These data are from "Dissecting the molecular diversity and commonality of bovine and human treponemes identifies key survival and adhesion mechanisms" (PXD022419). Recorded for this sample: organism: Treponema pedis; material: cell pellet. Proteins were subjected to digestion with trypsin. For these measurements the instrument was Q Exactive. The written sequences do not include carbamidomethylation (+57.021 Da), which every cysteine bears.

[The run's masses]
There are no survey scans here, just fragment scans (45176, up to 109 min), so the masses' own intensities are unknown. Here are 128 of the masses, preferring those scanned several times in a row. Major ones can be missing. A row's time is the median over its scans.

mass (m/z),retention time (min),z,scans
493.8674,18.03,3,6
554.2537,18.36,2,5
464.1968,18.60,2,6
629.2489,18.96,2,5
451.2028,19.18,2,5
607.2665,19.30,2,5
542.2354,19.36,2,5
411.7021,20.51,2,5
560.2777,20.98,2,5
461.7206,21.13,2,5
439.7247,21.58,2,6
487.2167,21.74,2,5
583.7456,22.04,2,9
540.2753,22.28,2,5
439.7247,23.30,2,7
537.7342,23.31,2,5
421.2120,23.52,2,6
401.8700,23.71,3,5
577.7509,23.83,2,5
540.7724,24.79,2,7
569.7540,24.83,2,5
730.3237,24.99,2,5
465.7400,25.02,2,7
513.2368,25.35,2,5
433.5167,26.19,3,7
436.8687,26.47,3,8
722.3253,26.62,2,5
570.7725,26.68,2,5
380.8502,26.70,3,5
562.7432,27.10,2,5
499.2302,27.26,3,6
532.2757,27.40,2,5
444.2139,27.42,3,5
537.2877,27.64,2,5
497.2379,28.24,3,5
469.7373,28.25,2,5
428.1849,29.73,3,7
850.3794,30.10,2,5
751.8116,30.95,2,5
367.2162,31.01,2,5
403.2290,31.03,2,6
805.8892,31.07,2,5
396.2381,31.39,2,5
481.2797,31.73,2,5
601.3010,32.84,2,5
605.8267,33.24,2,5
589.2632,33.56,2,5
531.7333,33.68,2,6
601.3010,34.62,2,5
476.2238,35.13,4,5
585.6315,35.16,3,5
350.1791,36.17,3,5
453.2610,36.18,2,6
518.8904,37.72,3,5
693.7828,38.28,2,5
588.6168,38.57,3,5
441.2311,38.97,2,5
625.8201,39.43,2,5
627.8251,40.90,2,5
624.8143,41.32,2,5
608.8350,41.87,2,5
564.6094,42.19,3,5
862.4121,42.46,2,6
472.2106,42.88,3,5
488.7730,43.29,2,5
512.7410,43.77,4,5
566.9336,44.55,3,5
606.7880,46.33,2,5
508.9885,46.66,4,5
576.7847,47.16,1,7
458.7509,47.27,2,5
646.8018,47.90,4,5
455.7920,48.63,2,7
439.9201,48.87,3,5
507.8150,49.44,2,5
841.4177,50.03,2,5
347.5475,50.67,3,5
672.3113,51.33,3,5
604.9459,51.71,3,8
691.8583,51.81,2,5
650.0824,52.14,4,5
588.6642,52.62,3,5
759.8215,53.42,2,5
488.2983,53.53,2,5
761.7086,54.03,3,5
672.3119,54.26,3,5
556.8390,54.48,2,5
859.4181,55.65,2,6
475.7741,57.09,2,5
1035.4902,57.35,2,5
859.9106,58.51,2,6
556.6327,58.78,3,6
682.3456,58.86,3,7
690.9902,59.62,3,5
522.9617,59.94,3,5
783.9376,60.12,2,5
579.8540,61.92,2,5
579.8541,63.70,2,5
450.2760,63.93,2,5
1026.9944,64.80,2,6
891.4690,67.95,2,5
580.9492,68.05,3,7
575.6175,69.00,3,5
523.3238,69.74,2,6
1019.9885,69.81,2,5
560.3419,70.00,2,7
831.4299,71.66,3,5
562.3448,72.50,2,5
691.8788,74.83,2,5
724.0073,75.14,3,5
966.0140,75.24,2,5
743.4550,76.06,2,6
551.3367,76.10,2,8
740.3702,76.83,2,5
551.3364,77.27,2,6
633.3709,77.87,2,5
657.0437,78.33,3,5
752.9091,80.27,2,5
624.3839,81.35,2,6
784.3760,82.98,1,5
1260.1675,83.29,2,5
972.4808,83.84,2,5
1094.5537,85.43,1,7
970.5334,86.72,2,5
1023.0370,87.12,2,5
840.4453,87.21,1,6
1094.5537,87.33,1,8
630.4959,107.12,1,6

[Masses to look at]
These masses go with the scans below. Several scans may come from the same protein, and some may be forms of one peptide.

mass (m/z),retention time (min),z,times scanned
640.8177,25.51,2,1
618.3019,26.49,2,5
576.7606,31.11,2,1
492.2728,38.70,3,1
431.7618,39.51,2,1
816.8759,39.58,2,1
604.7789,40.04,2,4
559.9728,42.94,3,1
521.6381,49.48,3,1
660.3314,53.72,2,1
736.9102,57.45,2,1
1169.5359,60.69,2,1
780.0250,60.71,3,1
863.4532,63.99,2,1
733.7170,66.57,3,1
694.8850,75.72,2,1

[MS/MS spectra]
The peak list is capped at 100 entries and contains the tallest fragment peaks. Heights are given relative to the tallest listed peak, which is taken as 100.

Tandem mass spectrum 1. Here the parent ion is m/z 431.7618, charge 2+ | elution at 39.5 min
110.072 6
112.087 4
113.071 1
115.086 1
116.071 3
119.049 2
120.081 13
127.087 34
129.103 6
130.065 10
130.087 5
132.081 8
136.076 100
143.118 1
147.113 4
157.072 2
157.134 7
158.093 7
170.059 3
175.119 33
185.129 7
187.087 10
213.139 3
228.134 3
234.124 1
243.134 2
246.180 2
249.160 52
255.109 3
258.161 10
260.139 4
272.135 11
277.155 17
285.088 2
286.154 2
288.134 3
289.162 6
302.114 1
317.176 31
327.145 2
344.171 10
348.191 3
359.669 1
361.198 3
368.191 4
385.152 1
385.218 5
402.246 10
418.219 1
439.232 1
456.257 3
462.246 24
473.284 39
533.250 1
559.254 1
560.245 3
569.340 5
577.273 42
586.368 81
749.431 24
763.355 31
Labelled peaks:
- y1 +R, 175.119
- y2 +N, 289.162
- y3 +L, 402.246
- y4 +A, 473.284
- y5 +L, 586.368
- y6 +Y, 749.431
- b2 +LY, 277.155
- y1-NH3, 158.093
- y2-NH3, 272.135
- y3-NH3, 385.218
- y4-NH3, 456.257
- y5-NH3, 569.340
- a2, 249.160
- int LA-CO, 157.134
- int LA, 185.129
- int LN, 228.134
- int YLA, 348.191
- immonium R-NH3, 112.087
- immonium Y, 136.076
Candidate peptides: {"LYLALNR": "secure"}
Protein: DUF4105 domain-containing protein (TPHV1_310011, A0A0B7GXR2, Treponema phagedenis)

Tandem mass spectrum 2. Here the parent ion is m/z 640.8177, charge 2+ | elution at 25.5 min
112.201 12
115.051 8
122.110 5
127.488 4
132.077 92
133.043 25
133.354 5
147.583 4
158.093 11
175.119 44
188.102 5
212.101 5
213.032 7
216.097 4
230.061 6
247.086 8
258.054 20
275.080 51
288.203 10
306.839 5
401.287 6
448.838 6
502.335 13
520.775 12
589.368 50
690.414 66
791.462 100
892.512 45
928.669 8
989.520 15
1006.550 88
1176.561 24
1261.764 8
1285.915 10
Labelled peaks:
- y1 +R, 175.119
- y2 +I, 288.203
- y3 +I, 401.287
- y4 +T, 502.335
- y5 +S, 589.368
- y6 +T, 690.414
- y7 +T, 791.462
- y8 +T, 892.512
- y9 +N, 1006.550
- b2 +NC, 275.080
- y1-NH3, 158.093
- y9-NH3, 989.520
- b2-NH3, 258.054
- a2, 247.086
- int NT-CO, 188.102
- int NT, 216.097
- immonium C(cam), 133.043
Candidate peptides: {"NCNTTTSTIIR": "secure"}
Protein: DUF4105 domain-containing protein (TPHV1_310011, A0A0B7GXR2, Treponema phagedenis)

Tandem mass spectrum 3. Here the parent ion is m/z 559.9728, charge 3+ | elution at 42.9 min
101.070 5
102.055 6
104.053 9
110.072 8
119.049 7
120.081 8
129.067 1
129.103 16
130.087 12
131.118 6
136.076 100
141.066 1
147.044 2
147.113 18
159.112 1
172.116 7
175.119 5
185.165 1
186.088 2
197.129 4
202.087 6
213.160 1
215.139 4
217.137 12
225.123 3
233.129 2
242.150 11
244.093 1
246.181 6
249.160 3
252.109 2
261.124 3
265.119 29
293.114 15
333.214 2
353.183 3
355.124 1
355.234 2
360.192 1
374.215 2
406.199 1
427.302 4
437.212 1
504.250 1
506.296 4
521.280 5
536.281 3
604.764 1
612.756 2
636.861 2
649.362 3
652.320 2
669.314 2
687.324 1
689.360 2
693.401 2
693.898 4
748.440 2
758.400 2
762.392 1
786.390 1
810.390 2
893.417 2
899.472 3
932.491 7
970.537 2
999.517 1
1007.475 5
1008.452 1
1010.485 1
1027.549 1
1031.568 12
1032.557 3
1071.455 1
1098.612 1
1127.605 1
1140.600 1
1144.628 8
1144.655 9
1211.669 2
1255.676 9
Labelled peaks:
- y1 +K, 147.113
- y2 +V, 246.181
- y3 +S, 333.214
- y5 +GM, 521.280
- y7 +PA, 689.360
- y9 +SR, 932.491
- y10 +V, 1031.568
- y11 +L, 1144.655
- y12²⁺ +Q, 636.861
- y13²⁺ +L, 693.401
- b2 +YE, 293.114
- b3 +L, 406.199
- y1-H2O, 129.103
- y1-NH3, 130.087
- y5-NH3, 504.250
- y12-NH3, 1255.676
- b10-NH3, 1140.600
- a2, 265.119
- int AG, 129.067
- int LV-CO, 185.165
- int LV, 213.160
- int LQ, 242.150
- int LQL, 355.234
- immonium Q, 101.070
- immonium E, 102.055
- immonium M, 104.053
- immonium Y, 136.076
Candidate peptides: {"YELQLVSRPAGMSVK": "secure"}
Protein: DUF4105 domain-containing protein (TPHV1_310011, A0A0B7GXR2, Treponema phagedenis)

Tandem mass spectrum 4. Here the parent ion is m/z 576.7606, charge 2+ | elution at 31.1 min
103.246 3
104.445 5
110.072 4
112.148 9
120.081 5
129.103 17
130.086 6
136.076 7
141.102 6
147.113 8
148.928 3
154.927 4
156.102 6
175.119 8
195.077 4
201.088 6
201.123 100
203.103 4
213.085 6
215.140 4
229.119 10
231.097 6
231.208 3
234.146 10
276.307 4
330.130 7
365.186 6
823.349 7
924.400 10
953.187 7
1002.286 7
Labelled peaks:
- y1 +K, 147.113
- y2 +S, 234.146
- y3 +M, 365.186
- y7, 823.349
- y8 +T, 924.400
- b2 +DI, 229.119
- y1-H2O, 129.103
- y1-NH3, 130.086
- a2, 201.123
- int EA, 201.088
- int TE-CO, 203.103
- int TE-H2O, 213.085
- int IT, 215.140
- int TE, 231.097
- int EEA, 330.130
Candidate peptides: {"DITEEAEMSK": "probable"}
Protein: ATPase AAA (TPE_1947, S6A4G5, Treponema pedis)

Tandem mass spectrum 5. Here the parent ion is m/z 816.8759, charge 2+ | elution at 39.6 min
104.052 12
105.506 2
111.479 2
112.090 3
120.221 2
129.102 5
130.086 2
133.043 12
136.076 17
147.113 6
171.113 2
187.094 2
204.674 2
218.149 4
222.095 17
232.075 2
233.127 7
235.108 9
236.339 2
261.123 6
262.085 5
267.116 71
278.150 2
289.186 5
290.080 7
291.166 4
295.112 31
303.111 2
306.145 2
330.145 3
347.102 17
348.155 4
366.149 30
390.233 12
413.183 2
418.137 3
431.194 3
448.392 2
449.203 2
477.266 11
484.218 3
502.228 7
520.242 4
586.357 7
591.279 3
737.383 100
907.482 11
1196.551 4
Labelled peaks:
- y1 +K, 147.113
- y2 +A, 218.149
- y3 +A, 289.186
- y4 +T, 390.233
- y5 +S, 477.266
- y7 +PY, 737.383
- y9 +GI, 907.482
- y11 +CE, 1196.551
- b2 +MY, 295.112
- b3 +A, 366.149
- y1-H2O, 129.102
- y1-NH3, 130.086
- a2, 267.116
- int GI, 171.113
- int AC, 232.075
- int PY-CO, 233.127
- int YA, 235.108
- int PY, 261.123
- int CE-CO, 262.085
- int CE, 290.080
- int AAC, 303.111
- int YAA, 306.145
- int PYS-H2O, 330.145
- int CEG, 347.102
- int PYS, 348.155
- int ACEG, 418.137
- int PYST, 449.203
- int PYSTA, 520.242
- int PYSTAA, 591.279
- immonium M, 104.052
- immonium C(cam), 133.043
- immonium Y, 136.076
Candidate peptides: {"MYAACEGIPYSTAAK": "secure"}
Protein: ATPase AAA (TPE_1947, S6A4G5, Treponema pedis)

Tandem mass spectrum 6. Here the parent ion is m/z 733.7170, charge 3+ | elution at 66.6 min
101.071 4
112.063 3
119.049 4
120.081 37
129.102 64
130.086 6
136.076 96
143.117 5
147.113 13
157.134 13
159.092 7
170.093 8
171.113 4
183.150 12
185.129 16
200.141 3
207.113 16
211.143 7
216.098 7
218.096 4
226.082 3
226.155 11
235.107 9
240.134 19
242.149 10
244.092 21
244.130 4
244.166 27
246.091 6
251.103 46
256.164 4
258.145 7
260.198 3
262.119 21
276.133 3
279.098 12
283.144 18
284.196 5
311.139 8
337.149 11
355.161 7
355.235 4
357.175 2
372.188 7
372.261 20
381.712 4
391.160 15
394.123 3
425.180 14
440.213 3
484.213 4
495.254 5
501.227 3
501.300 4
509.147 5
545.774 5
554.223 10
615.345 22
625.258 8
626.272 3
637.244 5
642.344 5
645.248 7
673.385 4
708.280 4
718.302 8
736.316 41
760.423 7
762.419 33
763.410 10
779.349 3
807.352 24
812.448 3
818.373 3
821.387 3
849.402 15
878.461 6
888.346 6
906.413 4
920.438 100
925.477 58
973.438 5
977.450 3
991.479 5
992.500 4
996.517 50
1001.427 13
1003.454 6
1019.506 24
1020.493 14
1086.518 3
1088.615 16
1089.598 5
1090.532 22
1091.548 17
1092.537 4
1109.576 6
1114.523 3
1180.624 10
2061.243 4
Labelled peaks:
- y1 +K, 147.113
- y2 +P, 244.166
- y3 +K, 372.261
- y4 +E, 501.300
- y5 +N, 615.345
- y6 +F, 762.419
- y6²⁺, 381.712
- y7 +Y, 925.477
- y8 +A, 996.517
- y10 +AL, 1180.624
- b2 +DY, 279.098
- b3 +D, 394.123
- b4 +D, 509.147
- b5 +K, 637.244
- b6 +V, 736.316
- b7 +I, 849.402
- b8 +A, 920.438
- b9 +V, 1019.506
- b10 +A, 1090.532
- b10²⁺, 545.774
- y1-H2O, 129.102
- y1-NH3, 130.086
- y2-H2O, 226.155
- y3-NH3, 355.235
- y4-H2O²⁺, 242.149
- b6-H2O, 718.302
- a2, 251.103
- int AV-CO, 143.117
- int IA-CO, 157.134
- int AV, 171.113
- int IA, 185.129
- int AY-CO, 207.113
- int NE-CO, 216.098
- int NE-H2O, 226.082
- int AY, 235.107
- int EK-H2O, 240.134
- int NE, 244.092
- int DK, 244.130
- int ALA, 256.164
- int EK, 258.145
- int FN, 262.119
- int YF-CO, 283.144
- int VIA, 284.196
- int YF, 311.139
- int NEK, 372.188
- int FNE, 391.160
- int YFN, 425.180
- int YFNE, 554.223
- immonium F, 120.081
- immonium Y, 136.076
Candidate peptides: {"DYDDKVIAVALAYFNEKPK": "secure"}
Protein: DUF4105 domain-containing protein (TPHV1_310011, A0A0B7GXR2, Treponema phagedenis)

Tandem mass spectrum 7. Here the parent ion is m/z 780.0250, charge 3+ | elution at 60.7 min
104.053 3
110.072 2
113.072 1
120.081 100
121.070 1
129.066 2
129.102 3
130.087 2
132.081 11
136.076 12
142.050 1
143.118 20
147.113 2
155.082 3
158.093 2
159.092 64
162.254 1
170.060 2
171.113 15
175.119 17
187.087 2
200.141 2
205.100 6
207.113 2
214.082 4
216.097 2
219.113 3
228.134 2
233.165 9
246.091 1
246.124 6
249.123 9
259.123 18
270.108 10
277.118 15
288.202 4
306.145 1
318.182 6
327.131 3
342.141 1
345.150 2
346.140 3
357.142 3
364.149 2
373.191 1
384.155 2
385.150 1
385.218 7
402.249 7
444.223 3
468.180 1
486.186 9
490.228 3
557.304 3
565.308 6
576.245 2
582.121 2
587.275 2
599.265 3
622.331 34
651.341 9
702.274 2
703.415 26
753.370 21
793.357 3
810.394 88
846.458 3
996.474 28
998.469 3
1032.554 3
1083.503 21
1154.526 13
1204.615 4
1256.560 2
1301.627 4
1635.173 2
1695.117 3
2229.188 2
Labelled peaks:
- y1 +R, 175.119
- y2 +I, 288.202
- y3 +N, 402.249
- y4 +Y, 565.308
- y5 +G, 622.331
- y6 +M, 753.370
- y7 +G, 810.394
- y8 +W, 996.474
- y9 +S, 1083.503
- b2 +AV, 171.113
- b3 +F, 318.182
- y1-NH3, 158.093
- y3-NH3, 385.218
- y8-NH3²⁺, 490.228
- a2, 143.118
- int GA, 129.066
- int NI-CO, 200.141
- int SGA, 216.097
- int FA, 219.113
- int NI, 228.134
- int GMG, 246.091
- int FE-CO, 249.123
- int FE, 277.118
- int SFA, 306.145
- int FES-H2O, 346.140
- int FES, 364.149
- immonium M, 104.053
- immonium F, 120.081
- immonium Y, 136.076
- immonium W, 159.092
Candidate peptides: {"AVFESGAGSSGSFASWGMGYNIR": "secure"}
Protein: DUF4105 domain-containing protein (TPHV1_310011, A0A0B7GXR2, Treponema phagedenis)

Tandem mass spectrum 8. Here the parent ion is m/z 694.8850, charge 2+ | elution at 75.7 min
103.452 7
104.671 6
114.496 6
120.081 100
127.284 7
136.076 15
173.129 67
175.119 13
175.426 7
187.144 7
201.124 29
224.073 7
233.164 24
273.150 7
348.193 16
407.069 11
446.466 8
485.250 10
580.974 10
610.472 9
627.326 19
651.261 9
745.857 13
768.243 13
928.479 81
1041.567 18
Labelled peaks:
- y1 +R, 175.119
- y3 +YF, 485.250
- y5 +AA, 627.326
- y8 +STL, 928.479
- y9 +L, 1041.567
- b2 +SL, 201.124
- b3 +F, 348.193
- a2, 173.129
- immonium F, 120.081
- immonium Y, 136.076
Candidate peptides: {"SLFLSTLAAYFR": "secure"}
Protein: ATPase AAA (TPE_1947, S6A4G5, Treponema pedis)

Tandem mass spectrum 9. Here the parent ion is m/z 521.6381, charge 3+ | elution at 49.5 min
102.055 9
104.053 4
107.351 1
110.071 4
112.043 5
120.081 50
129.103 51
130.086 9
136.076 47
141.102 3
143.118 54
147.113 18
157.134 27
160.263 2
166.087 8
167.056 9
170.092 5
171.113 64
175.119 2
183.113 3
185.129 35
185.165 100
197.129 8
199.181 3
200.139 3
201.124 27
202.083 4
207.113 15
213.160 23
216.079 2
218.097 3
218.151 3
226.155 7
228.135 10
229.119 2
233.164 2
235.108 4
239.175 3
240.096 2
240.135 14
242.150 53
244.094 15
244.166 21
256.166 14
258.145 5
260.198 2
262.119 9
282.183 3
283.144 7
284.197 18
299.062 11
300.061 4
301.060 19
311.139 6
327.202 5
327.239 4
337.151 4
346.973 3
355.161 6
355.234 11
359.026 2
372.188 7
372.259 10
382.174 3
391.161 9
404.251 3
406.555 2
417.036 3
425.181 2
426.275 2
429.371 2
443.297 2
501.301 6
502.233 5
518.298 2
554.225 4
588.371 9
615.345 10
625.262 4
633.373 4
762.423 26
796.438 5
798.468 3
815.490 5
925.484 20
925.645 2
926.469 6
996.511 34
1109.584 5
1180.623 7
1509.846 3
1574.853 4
Relative to scan 6, the neutral mass is about 636.24 Da lighter. Shared peaks include that scan's y2, y3, y4, y5, y6, y7, y8 and y10. Moved by the same mass: that scan's b7 to 213.160 (b2 here), b8 to 284.197 (b3 here).
Labelled peaks:
- y1 +K, 147.113
- y2 +P, 244.166
- y3 +K, 372.259
- y4 +E, 501.301
- y5 +N, 615.345
- y6 +F, 762.423
- y7 +Y, 925.484
- y8 +A, 996.511
- y9 +L, 1109.584
- y10 +A, 1180.623
- b2 +VI, 213.160
- b3 +A, 284.197
- y1-H2O, 129.103
- y1-NH3, 130.086
- y2-H2O, 226.155
- y3-NH3, 355.234
- y4-H2O²⁺, 242.150
- a2, 185.165
- int AV-CO, 143.118
- int IA-CO, 157.134
- int AV, 171.113
- int IA, 185.129
- int AY-CO, 207.113
- int AY, 235.108
- int EK-H2O, 240.135
- int NE, 244.094
- int ALA, 256.166
- int EK, 258.145
- int FN, 262.119
- int YF-CO, 283.144
- int YF, 311.139
- int NEK, 372.188
- int AYF, 382.174
- int FNE, 391.161
- int YFN, 425.181
- int YFNE, 554.225
- immonium E, 102.055
- immonium F, 120.081
- immonium Y, 136.076
Candidate peptides: {"VIAVALAYFNEKPK": "secure"}
Protein: DUF4105 domain-containing protein (TPHV1_310011, A0A0B7GXR2, Treponema phagedenis)

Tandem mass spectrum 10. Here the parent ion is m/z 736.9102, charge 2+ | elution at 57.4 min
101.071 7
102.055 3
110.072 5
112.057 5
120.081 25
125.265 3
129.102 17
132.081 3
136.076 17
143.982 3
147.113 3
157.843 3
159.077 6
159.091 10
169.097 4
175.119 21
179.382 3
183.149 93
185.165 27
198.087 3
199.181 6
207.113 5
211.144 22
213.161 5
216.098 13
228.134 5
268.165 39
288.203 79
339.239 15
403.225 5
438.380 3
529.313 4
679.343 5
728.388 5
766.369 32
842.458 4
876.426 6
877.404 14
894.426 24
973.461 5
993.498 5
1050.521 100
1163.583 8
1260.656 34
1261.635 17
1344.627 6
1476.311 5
Labelled peaks:
- y1 +R, 175.119
- y2 +L, 288.203
- y3 +D, 403.225
- y5 +FE, 679.343
- y6 +S, 766.369
- y7 +Q, 894.426
- y8 +V, 993.498
- y9 +G, 1050.521
- y10 +I, 1163.583
- y11 +P, 1260.656
- b2 +IV, 213.161
- y7-H2O, 876.426
- y7-NH3, 877.404
- a2, 185.165
- p-NH3²⁺, 728.388
- int PI-CO, 183.149
- int QS-H2O, 198.087
- int PI, 211.144
- int QS, 216.098
- int VQ, 228.134
- int PIG, 268.165
- immonium Q, 101.071
- immonium E, 102.055
- immonium F, 120.081
Candidate peptides: {"IVPIGVQSFEDLR": "secure"}
Protein: ATPase AAA (TPE_1947, S6A4G5, Treponema pedis)

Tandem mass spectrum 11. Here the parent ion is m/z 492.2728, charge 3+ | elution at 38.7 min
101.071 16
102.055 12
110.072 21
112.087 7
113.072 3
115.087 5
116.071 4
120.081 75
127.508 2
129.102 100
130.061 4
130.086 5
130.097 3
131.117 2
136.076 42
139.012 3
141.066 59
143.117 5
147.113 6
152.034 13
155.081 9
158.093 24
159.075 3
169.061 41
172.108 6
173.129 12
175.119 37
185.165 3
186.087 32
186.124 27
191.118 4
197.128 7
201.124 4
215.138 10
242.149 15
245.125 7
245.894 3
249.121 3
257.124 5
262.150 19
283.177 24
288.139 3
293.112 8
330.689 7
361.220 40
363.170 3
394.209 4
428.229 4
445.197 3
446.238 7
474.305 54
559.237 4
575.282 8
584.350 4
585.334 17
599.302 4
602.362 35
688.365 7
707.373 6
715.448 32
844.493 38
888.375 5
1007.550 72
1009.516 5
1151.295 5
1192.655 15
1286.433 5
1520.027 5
Labelled peaks:
- y1 +R, 175.119
- y2 +S, 262.150
- y3 +V, 361.220
- y4 +L, 474.305
- y5 +Q, 602.362
- y6 +L, 715.448
- y7 +E, 844.493
- y8 +Y, 1007.550
- y10 +GK, 1192.655
- b2 +AN, 186.087
- y2-NH3, 245.125
- y3-H2O²⁺, 172.108
- y5-H2O, 584.350
- y5-NH3, 585.334
- b2-NH3, 169.061
- a2, 158.093
- int PG, 155.081
- int GK, 186.124
- int LQ, 242.149
- int PGK, 283.177
- int YE, 293.112
- int PGKY, 446.238
- int PGKYE, 575.282
- int PGKYEL, 688.365
- immonium Q, 101.071
- immonium E, 102.055
- immonium R-NH3, 112.087
- immonium Y, 136.076
Candidate peptides: {"ANPGKYELQLVSR": "secure"}
Protein: DUF4105 domain-containing protein (TPHV1_310011, A0A0B7GXR2, Treponema phagedenis)

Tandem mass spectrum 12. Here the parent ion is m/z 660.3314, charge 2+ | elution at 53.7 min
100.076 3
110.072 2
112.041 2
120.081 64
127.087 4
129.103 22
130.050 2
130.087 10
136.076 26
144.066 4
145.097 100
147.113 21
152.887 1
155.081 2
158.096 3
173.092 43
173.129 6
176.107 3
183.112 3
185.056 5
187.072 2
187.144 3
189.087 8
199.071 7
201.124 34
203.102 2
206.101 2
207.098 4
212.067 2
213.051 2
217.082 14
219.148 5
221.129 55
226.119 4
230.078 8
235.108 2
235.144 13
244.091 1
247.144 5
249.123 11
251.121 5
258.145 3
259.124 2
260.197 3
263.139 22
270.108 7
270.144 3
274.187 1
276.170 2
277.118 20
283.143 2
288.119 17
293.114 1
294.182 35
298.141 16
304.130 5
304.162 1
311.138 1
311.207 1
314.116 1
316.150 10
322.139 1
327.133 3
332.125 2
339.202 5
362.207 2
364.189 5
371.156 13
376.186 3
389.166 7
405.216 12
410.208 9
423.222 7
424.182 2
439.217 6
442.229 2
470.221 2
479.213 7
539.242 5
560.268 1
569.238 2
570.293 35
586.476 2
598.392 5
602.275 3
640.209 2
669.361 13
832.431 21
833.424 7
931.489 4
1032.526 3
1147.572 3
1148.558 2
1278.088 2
Labelled peaks:
- y1 +K, 147.113
- y2 +F, 294.182
- y3 +E, 423.222
- y4 +F, 570.293
- y5 +V, 669.361
- y6 +Y, 832.431
- y7 +V, 931.489
- y8 +T, 1032.526
- y9 +D, 1147.572
- b2 +TA, 173.092
- b3 +D, 288.119
- b4 +T, 389.166
- y1-H2O, 129.103
- y1-NH3, 130.087
- y2-H2O, 276.170
- y3-H2O, 405.216
- b2-H2O, 155.081
- b3-H2O, 270.108
- b4-H2O, 371.156
- b5-H2O, 470.221
- a2, 145.097
- int TV-CO, 173.129
- int TV-H2O, 183.112
- int AD, 187.072
- int DT-CO, 189.087
- int DT-H2O, 199.071
- int TV, 201.124
- int DT, 217.082
- int VF-CO, 219.148
- int VY-CO, 235.144
- int VF, 247.144
- int FE-CO, 249.123
- int VY, 263.139
- int FE, 277.118
- int DTV-H2O, 298.141
- int DTV, 316.150
- int VYV, 362.207
- int TVY, 364.189
- int VFE, 376.186
- int YVF, 410.208
- int DTVY, 479.213
- immonium F, 120.081
- immonium Y, 136.076
Candidate peptides: {"TADTVYVFEFK": "secure"}
Protein: ATPase AAA (TPE_1947, S6A4G5, Treponema pedis)

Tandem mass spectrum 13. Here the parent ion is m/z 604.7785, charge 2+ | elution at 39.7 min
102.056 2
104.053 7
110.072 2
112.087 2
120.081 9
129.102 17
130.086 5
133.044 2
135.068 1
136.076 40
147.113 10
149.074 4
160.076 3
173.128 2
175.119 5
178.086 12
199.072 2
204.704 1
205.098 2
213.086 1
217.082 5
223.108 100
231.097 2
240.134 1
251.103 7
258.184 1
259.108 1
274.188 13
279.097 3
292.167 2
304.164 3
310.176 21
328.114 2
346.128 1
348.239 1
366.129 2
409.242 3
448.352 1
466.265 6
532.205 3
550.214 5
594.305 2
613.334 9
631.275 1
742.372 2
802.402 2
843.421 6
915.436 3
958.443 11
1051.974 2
Labelled peaks:
- y1 +K, 147.113
- y2 +Y, 310.176
- y3 +V, 409.242
- y4 +G, 466.265
- y5 +F, 613.334
- y6 +E, 742.372
- y7 +T, 843.421
- y8 +D, 958.443
- b2 +SY, 251.103
- b3 +D, 366.129
- y1-H2O, 129.102
- y1-NH3, 130.086
- y2-H2O, 292.167
- a2, 223.108
- int DT-H2O, 199.072
- int FG, 205.098
- int TE-H2O, 213.086
- int DT, 217.082
- int TE, 231.097
- int YD, 279.097
- int FGV, 304.164
- immonium E, 102.056
- immonium F, 120.081
- immonium Y, 136.076
Candidate peptides: {"SYDTEFGVYK": "secure"}
Protein: ATPase AAA (TPE_1947, S6A4G5, Treponema pedis)

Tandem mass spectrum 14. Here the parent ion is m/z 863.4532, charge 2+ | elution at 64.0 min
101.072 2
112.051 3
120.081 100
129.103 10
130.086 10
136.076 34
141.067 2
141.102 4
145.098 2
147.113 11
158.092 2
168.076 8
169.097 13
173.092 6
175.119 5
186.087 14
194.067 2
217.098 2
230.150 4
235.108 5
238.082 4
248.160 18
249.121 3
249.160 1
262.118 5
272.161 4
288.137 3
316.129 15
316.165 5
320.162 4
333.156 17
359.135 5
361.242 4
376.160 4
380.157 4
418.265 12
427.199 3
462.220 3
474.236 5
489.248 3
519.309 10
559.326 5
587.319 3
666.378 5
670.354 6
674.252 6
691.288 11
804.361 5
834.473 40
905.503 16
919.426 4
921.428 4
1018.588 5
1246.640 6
Labelled peaks:
- y1 +K, 147.113
- y2 +T, 248.160
- y3 +I, 361.242
- y4 +G, 418.265
- y5 +T, 519.309
- y6 +F, 666.378
- y8 +PA, 834.473
- y9 +A, 905.503
- y10 +L, 1018.588
- b2 +QG, 186.087
- b3 +F, 333.156
- y1-H2O, 129.103
- y1-NH3, 130.086
- y2-H2O, 230.150
- b2-H2O, 168.076
- b3-NH3, 316.129
- b4-H2O, 462.220
- b6-NH3, 691.288
- b7-NH3, 804.361
- a1, 101.072
- a2, 158.092
- int AP-CO, 141.102
- int AP, 169.097
- int FT, 249.121
- int FN, 262.118
- int TGI, 272.161
- int PAF, 316.165
- int AFT, 320.162
- int FNN, 376.160
- int PAFTG, 474.236
- int FNNL, 489.248
- int PAFTGI, 587.319
- immonium F, 120.081
Candidate peptides: {"QGFFNNLAPAFTGITK": "secure"}
Protein: ATPase AAA (TPE_1947, S6A4G5, Treponema pedis)

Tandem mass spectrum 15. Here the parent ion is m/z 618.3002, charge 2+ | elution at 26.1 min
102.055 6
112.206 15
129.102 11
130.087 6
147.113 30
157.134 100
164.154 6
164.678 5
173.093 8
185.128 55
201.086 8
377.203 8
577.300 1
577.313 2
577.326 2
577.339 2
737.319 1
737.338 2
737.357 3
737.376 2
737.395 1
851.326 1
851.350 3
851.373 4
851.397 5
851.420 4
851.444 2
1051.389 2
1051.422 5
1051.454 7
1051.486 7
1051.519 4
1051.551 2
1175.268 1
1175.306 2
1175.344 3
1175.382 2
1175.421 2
Labelled peaks:
- y1 +K, 147.113
- y3 +TE, 377.203
- y5 +SL, 577.313
- y6 +C, 737.357
- y7 +N, 851.397
- y9 +AE, 1051.486
- b2 +AL, 185.128
- y1-H2O, 129.102
- y1-NH3, 130.087
- a2, 157.134
- int AE-CO, 173.093
- int AE, 201.086
- immonium E, 102.055
Candidate peptides: {"ALAENCSLTEK": "secure"}
Protein: ATPase AAA (TPE_1947, S6A4G5, Treponema pedis)

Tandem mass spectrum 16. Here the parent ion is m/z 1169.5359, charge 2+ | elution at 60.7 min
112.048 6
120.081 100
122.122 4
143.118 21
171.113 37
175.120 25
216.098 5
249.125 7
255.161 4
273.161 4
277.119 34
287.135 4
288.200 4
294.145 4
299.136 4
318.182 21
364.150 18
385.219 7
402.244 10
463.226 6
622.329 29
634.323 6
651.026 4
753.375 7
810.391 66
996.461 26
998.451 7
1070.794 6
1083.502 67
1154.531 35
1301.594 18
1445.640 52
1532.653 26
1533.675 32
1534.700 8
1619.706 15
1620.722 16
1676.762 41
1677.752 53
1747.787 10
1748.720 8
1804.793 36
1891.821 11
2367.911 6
Same neutral mass as scan 7, in a different charge state and at about the same time. Recurring here: that scan's y1, y2, y3, y5, y6, y7, y8 and y9.
Labelled peaks:
- y1 +R, 175.120
- y2 +I, 288.200
- y3 +N, 402.244
- y5 +GY, 622.329
- y6 +M, 753.375
- y7 +G, 810.391
- y8 +W, 996.461
- y9 +S, 1083.502
- y10 +A, 1154.531
- y11 +F, 1301.594
- y13 +GS, 1445.640
- y15 +SS, 1619.706
- y16 +G, 1676.762
- y17 +A, 1747.787
- y18 +G, 1804.793
- y19 +S, 1891.821
- b2 +AV, 171.113
- b3 +F, 318.182
- y3-NH3, 385.219
- a2, 143.118
- int SGA, 216.098
- int FE-CO, 249.125
- int FE, 277.119
- int FES, 364.150
- immonium F, 120.081
- y15+i, 1620.722
- y16+i, 1677.752
Candidate peptides: {"AVFESGAGSSGSFASWGMGYNIR": "secure"}
Protein: DUF4105 domain-containing protein (TPHV1_310011, A0A0B7GXR2, Treponema phagedenis)

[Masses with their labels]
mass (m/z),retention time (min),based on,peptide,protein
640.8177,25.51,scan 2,NCNTTTSTIIR,DUF4105 domain-containing protein (A0A0B7GXR2)
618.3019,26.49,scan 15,ALAENCSLTEK,ATPase AAA (S6A4G5)
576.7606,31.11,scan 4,DITEEAEMSK,ATPase AAA (S6A4G5)
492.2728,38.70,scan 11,ANPGKYELQLVSR,DUF4105 domain-containing protein (A0A0B7GXR2)
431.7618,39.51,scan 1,LYLALNR,DUF4105 domain-containing protein (A0A0B7GXR2)
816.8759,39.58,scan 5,MYAACEGIPYSTAAK,ATPase AAA (S6A4G5)
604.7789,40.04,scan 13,SYDTEFGVYK,ATPase AAA (S6A4G5)
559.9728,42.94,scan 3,YELQLVSRPAGMSVK,DUF4105 domain-containing protein (A0A0B7GXR2)
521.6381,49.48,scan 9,VIAVALAYFNEKPK,DUF4105 domain-containing protein (A0A0B7GXR2)
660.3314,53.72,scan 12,TADTVYVFEFK,ATPase AAA (S6A4G5)
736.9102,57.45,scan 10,IVPIGVQSFEDLR,ATPase AAA (S6A4G5)
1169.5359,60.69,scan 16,AVFESGAGSSGSFASWGMGYNIR,DUF4105 domain-containing protein (A0A0B7GXR2)
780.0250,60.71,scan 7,AVFESGAGSSGSFASWGMGYNIR,DUF4105 domain-containing protein (A0A0B7GXR2)
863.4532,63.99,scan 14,QGFFNNLAPAFTGITK,ATPase AAA (S6A4G5)
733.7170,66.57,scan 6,DYDDKVIAVALAYFNEKPK,DUF4105 domain-containing protein (A0A0B7GXR2)
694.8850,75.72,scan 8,SLFLSTLAAYFR,ATPase AAA (S6A4G5)

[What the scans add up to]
- Scans 1, 2, 3, 6, 7, 9, 11 and 16: 7 peptides of DUF4105 domain-containing protein (TPHV1_310011, A0A0B7GXR2, Treponema phagedenis). These scans cover residues 82-104 and 115-171 of its 192 residues.
- Scans 4, 5, 8, 10, 12, 13, 14 and 15: 8 peptides of ATPase AAA (TPE_1947, S6A4G5, Treponema pedis). These scans cover residues 6-18, 52-63, 248-258, 321-330, 357-366, 376-391, 417-431 and 473-483 of its 538 residues.